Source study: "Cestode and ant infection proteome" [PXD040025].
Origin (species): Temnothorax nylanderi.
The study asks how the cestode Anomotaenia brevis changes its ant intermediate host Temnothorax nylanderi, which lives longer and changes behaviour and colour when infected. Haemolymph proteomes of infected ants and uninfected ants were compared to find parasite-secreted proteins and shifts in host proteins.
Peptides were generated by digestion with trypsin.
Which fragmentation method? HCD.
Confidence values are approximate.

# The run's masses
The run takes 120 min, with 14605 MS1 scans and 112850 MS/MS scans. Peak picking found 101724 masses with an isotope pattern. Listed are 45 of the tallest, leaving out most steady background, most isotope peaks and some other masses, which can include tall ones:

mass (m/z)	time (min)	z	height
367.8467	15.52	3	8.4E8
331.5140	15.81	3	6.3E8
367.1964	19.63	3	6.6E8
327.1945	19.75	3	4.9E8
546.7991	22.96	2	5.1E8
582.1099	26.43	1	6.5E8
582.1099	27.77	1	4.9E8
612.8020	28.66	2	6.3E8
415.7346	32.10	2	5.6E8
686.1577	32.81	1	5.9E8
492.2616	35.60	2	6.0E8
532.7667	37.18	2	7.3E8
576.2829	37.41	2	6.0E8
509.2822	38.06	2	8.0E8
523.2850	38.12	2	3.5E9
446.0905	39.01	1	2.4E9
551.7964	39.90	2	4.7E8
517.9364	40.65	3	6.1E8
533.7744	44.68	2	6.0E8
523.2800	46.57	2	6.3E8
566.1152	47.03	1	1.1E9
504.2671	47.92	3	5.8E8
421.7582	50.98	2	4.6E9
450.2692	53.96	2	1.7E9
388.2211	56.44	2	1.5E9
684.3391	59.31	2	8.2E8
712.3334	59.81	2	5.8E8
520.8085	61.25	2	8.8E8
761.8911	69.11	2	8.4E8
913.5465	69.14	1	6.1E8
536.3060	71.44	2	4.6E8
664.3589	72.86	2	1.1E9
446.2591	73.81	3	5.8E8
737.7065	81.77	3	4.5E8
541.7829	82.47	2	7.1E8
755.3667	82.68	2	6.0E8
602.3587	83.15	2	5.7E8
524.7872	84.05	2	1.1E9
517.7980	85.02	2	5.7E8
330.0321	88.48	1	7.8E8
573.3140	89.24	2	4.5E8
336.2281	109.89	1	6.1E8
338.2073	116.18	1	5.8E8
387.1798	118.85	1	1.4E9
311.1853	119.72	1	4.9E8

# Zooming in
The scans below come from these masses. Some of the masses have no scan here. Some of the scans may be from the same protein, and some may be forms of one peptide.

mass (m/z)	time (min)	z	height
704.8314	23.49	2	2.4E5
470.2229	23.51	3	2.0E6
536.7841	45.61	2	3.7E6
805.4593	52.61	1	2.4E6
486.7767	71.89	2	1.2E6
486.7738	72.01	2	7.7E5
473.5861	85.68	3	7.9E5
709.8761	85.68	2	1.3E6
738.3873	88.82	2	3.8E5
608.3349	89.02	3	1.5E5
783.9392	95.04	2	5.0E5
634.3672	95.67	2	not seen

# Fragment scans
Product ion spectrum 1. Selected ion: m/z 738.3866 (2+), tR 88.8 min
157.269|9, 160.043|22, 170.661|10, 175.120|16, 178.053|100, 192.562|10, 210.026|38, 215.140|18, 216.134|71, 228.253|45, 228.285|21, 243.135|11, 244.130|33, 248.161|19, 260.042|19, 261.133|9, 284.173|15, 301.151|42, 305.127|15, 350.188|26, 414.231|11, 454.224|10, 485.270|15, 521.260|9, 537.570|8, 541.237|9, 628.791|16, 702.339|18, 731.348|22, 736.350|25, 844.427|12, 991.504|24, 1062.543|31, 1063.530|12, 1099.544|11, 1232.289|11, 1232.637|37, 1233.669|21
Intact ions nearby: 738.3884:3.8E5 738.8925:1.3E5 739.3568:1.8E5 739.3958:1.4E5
Possible peptides:
1. (cam)-SVGIAFIGNFEHK - tentative, 60%
Source protein: Peptidoglycan-recognition protein (DBV15_05840, A0A4S2JLR0, Temnothorax longispinosus), if the peptide is right
Fragment assignments: y2 (284.17); y6 (731.35); y7 (844.43); y8 (991.50); y9 (1062.54); y11 (1232.64); b2 (244.13); b3 (301.15); b4 (414.23); b5 (485.27); a2 (216.13)

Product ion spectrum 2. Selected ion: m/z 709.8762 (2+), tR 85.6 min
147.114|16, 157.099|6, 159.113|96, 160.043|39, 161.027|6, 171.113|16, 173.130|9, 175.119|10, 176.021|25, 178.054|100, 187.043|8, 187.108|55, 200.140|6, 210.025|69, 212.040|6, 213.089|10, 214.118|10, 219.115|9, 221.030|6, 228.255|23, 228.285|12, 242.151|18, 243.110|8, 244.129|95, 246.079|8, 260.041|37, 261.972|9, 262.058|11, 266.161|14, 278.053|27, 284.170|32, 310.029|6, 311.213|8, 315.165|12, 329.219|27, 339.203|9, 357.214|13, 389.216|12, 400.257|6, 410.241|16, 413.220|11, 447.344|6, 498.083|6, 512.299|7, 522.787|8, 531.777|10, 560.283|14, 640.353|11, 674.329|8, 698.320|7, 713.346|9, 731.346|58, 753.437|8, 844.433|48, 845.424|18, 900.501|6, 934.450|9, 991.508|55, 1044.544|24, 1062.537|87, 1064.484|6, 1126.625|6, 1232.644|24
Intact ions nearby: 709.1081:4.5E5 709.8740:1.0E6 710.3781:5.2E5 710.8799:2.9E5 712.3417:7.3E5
Possible peptides:
1. SVGIAFIGNFEHK - firm, 99%
Source protein: Peptidoglycan-recognition protein (DBV15_05840, A0A4S2JLR0, Temnothorax longispinosus)
Fragment assignments: y1 (147.11); y2 (284.17); y3 (413.22); y4 (560.28); y5 (674.33); y6 (731.35); y7 (844.43); y8 (991.51); y9 (1062.54); y9^2 (531.78); y11 (1232.64); b2 (187.11); b3 (244.13); b4 (357.21); y2-H2O (266.16); y6-H2O (713.35); b4-H2O (339.20); b5-H2O (410.24); a2 (159.11); a4 (329.22); internal VG (157.10); internal GI (171.11); internal AF (219.12); internal GIA (242.15); internal GIAF (389.22)

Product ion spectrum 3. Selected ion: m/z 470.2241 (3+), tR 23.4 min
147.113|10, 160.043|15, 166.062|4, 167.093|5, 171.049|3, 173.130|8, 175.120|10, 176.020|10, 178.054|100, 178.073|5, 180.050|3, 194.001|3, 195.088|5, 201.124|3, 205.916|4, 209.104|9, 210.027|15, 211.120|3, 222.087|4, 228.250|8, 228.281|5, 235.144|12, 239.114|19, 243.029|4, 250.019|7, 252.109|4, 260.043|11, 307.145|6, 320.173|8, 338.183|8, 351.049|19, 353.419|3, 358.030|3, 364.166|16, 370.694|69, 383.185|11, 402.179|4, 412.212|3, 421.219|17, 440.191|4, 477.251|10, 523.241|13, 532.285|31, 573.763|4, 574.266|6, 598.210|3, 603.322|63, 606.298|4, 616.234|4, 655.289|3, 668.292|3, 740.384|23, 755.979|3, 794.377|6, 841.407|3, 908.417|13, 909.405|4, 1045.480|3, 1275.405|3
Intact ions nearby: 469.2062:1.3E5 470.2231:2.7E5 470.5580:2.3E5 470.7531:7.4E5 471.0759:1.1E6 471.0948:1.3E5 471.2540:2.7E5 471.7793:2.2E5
Possible peptides:
1. VYTHNSTELGC(cam)K - firm, 99%
Source protein: Coiled-coil domain-containing protein 39 (LOC112467981, A0A6J1RCP1, Temnothorax curvispinosus)
Fragment assignments: y1 (147.11); y2 (307.15); y3 (364.17); y4 (477.25); y5 (606.30); y7 (794.38); y8 (908.42); y10^2 (573.76); y11^2 (655.29); b9 (1045.48); b9^2 (523.24); a2 (235.14); y10^2 13C (574.27)

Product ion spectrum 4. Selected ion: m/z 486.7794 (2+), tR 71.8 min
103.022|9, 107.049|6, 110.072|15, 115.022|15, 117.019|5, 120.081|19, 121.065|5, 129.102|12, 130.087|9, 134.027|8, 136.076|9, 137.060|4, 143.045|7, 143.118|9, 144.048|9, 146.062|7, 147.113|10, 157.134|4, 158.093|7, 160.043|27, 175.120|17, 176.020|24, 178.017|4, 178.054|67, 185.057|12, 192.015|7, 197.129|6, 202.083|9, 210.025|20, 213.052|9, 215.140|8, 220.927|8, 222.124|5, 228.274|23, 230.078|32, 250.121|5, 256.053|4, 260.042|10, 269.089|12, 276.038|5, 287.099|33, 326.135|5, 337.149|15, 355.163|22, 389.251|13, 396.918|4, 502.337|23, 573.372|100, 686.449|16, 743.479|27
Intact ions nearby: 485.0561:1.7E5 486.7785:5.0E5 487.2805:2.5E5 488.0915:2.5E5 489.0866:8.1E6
Possible peptides:
1. DNGIALTLR - firm, 99%
Source protein: Coiled-coil domain-containing protein 39 (LOC112467981, A0A6J1RCP1, Temnothorax curvispinosus)
Fragment assignments: y1 (175.12); y3 (389.25); y4 (502.34); y5 (573.37); y7 (743.48); b2 (230.08); b3 (287.10); y1-NH3 (158.09); b2-NH3 (213.05); b3-H2O (269.09); a2 (202.08); internal LT-H2O (197.13); internal LT (215.14)

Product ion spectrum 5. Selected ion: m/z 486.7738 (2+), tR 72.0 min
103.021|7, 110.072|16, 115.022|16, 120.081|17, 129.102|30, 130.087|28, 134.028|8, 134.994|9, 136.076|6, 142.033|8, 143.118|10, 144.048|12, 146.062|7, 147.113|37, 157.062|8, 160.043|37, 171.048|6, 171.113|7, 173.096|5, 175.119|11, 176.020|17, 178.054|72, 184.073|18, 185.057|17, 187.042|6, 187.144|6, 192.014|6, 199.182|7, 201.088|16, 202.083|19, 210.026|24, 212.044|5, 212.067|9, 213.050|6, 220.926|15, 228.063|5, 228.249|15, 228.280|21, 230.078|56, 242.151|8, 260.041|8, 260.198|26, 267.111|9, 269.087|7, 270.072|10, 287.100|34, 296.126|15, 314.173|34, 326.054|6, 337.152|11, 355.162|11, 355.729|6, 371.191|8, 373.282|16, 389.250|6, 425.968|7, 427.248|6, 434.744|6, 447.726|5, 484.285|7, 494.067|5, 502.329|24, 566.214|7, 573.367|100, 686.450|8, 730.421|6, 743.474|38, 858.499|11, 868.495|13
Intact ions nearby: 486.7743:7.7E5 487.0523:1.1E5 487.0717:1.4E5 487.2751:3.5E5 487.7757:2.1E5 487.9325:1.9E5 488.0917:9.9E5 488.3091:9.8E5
Same precursor as scan 4 and at about the same time. Recurring here: that scan's b2, b3, y1, y3, y4, y5 and y7.
Possible peptides:
1. DNGIALTLR - good, 90%
Source protein: Coiled-coil domain-containing protein 39 (LOC112467981, A0A6J1RCP1, Temnothorax curvispinosus)
Fragment assignments: y1 (175.12); y3 (389.25); y4 (502.33); y5 (573.37); y6 (686.45); y7 (743.47); b2 (230.08); b3 (287.10); b2-H2O (212.07); b2-NH3 (213.05); b3-H2O (269.09); b3-NH3 (270.07); a2 (202.08); internal GIA (242.15)

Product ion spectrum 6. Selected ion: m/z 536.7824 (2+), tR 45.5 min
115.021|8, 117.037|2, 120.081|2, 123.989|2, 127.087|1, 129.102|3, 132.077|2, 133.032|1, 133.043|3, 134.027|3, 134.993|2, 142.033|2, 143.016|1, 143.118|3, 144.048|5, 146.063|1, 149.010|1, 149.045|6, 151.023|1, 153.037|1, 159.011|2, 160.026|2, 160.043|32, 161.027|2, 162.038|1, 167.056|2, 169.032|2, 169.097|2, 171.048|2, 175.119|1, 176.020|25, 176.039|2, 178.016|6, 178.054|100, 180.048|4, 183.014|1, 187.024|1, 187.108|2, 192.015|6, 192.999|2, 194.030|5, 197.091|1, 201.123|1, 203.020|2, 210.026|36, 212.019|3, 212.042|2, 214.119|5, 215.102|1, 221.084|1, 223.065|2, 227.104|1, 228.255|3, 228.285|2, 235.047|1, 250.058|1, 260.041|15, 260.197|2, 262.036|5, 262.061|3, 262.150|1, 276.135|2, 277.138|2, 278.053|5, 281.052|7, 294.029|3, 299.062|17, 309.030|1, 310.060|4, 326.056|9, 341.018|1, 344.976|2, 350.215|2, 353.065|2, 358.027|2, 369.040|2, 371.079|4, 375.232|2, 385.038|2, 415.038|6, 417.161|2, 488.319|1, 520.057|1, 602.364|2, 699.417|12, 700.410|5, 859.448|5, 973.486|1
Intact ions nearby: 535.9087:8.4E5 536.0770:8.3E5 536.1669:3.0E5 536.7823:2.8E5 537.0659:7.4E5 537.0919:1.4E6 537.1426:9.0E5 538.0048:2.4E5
Possible peptides:
1. VNC(cam)PNIISR - good, 90%
Source protein: Peptidoglycan-recognition protein (DBV15_05840, A0A4S2JLR0, Temnothorax longispinosus)
Fragment assignments: y1 (175.12); y2 (262.15); y3 (375.23); y4 (488.32); y5 (602.36); y6 (699.42); y6^2 (350.22); y7 (859.45); y8 (973.49); b2 (214.12); b2-NH3 (197.09); imm. C(cam) (133.04)

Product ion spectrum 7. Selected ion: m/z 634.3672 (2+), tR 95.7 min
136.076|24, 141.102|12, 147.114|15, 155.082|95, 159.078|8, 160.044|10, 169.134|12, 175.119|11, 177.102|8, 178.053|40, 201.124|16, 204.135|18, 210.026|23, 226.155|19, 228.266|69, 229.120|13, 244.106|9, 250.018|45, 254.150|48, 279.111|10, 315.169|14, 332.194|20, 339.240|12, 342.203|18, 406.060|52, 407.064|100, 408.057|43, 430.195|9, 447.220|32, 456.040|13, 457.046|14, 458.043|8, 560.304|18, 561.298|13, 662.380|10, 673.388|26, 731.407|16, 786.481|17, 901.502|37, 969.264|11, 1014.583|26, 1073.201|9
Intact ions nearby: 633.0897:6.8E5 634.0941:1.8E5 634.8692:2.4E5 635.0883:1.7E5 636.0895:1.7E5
Possible peptides:
1. GPVLDILIDQGK - firm, 99%
Source protein: Coiled-coil domain-containing protein 39 (LOC112467981, A0A6J1RCP1, Temnothorax curvispinosus)
Fragment assignments: y1 (147.11); y2 (204.14); y3 (332.19); y4 (447.22); y5 (560.30); y6 (673.39); y7 (786.48); y8 (901.50); y9 (1014.58); b2 (155.08); b3 (254.15); y3-NH3 (315.17); y4-NH3 (430.20); a3 (226.16); internal LDI (342.20)

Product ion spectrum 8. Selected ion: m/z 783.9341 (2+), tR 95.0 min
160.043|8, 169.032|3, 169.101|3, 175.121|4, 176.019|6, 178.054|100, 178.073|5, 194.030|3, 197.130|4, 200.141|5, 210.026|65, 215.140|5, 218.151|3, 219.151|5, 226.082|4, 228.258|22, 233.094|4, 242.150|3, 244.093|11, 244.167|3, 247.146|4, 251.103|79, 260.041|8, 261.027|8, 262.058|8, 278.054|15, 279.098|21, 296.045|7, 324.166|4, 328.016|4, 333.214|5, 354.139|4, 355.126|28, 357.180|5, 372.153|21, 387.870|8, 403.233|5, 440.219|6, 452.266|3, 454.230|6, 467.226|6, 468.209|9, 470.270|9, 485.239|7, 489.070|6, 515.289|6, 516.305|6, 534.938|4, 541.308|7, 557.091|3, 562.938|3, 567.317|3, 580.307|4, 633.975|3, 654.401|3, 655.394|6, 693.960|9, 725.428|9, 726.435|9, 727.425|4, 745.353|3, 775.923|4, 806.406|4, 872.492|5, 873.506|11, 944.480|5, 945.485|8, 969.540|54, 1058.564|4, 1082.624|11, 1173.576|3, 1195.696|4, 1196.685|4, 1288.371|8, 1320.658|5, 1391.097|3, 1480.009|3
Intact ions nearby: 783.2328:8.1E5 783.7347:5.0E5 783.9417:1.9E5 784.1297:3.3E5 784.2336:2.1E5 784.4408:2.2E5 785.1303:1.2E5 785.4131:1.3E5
Possible peptides:
1. QDQLLPENLLNAAK - good, 90%
Source protein: Coiled-coil domain-containing protein 39 (LOC112467981, A0A6J1RCP1, Temnothorax curvispinosus)
Fragment assignments: y2 (218.15); y4 (403.23); y5 (516.31); y8 (872.49); y9 (969.54); y10 (1082.62); y11 (1195.70); b2 (244.09); b3 (372.15); b4 (485.24); y2-H2O (200.14); b2-H2O (226.08); b3-H2O (354.14); b3-NH3 (355.13); b4-H2O (467.23); b4-NH3 (468.21); b5-H2O (580.31); b7-H2O (806.41); internal DQL (357.18); internal LPEN (454.23); internal PENLL (567.32)

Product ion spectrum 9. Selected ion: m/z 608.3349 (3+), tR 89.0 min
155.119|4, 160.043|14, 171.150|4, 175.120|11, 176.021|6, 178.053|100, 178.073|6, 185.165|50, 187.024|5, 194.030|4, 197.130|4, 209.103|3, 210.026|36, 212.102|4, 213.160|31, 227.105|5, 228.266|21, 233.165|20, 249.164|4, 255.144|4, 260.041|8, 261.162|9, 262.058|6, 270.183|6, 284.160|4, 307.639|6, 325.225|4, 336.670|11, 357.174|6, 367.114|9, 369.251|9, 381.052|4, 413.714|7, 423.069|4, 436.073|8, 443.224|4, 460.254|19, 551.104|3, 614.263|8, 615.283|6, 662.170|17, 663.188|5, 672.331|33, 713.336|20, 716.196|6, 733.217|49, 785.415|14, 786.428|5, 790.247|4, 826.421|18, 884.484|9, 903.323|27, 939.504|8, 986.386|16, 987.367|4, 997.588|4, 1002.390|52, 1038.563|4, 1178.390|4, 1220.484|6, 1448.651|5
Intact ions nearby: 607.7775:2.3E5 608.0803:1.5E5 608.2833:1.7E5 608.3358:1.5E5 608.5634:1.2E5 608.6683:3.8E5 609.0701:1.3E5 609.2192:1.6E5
Possible peptides:
1. HAANYGVLLVIPDTSPR - firm, 99%
Source protein: a variant or close relative of Coiled-coil domain-containing protein 39 (LOC112467981, A0A6J1RCP1, Temnothorax curvispinosus)
Fragment assignments: y1 (175.12); y4 (460.25); y6 (672.33); y6^2 (336.67); y7 (785.42); y8 (884.48); b2 (209.10); b6 (614.26); b6^2 (307.64); b7 (713.34); b7^2 (357.17); b8 (826.42); b8^2 (413.71); b9 (939.50); b10 (1038.56); y2-NH3 (255.14); y4-NH3 (443.22); internal GVL (270.18)

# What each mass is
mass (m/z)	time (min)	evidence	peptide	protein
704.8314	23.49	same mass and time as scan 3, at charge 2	VYTHNSTELGC(cam)K	Coiled-coil domain-containing protein 39 (A0A6J1RCP1)
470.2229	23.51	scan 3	VYTHNSTELGC(cam)K	Coiled-coil domain-containing protein 39 (A0A6J1RCP1)
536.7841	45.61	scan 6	VNC(cam)PNIISR	Peptidoglycan-recognition protein (A0A4S2JLR0)
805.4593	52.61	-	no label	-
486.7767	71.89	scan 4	DNGIALTLR	Coiled-coil domain-containing protein 39 (A0A6J1RCP1)
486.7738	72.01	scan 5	DNGIALTLR	Coiled-coil domain-containing protein 39 (A0A6J1RCP1)
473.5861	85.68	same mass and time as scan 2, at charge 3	SVGIAFIGNFEHK	Peptidoglycan-recognition protein (A0A4S2JLR0)
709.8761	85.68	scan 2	SVGIAFIGNFEHK	Peptidoglycan-recognition protein (A0A4S2JLR0)
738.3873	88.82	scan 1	(cam)-SVGIAFIGNFEHK (uncertain)	Peptidoglycan-recognition protein (A0A4S2JLR0), if the peptide is right
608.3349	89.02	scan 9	HAANYGVLLVIPDTSPR	a variant or close relative of Coiled-coil domain-containing protein 39 (A0A6J1RCP1)
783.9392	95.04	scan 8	QDQLLPENLLNAAK	Coiled-coil domain-containing protein 39 (A0A6J1RCP1)
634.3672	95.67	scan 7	GPVLDILIDQGK	Coiled-coil domain-containing protein 39 (A0A6J1RCP1)

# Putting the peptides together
- Scans 2 and 6: 2 peptides of Peptidoglycan-recognition protein (DBV15_05840, A0A4S2JLR0, Temnothorax longispinosus). These scans cover residues 22-30 and 119-131 of its 190 residues. Scan 1 may belong here too.
- Scans 3, 4, 5, 7, 8 and 9: 5 peptides of Coiled-coil domain-containing protein 39 (LOC112467981, A0A6J1RCP1, Temnothorax curvispinosus) or of its close relatives.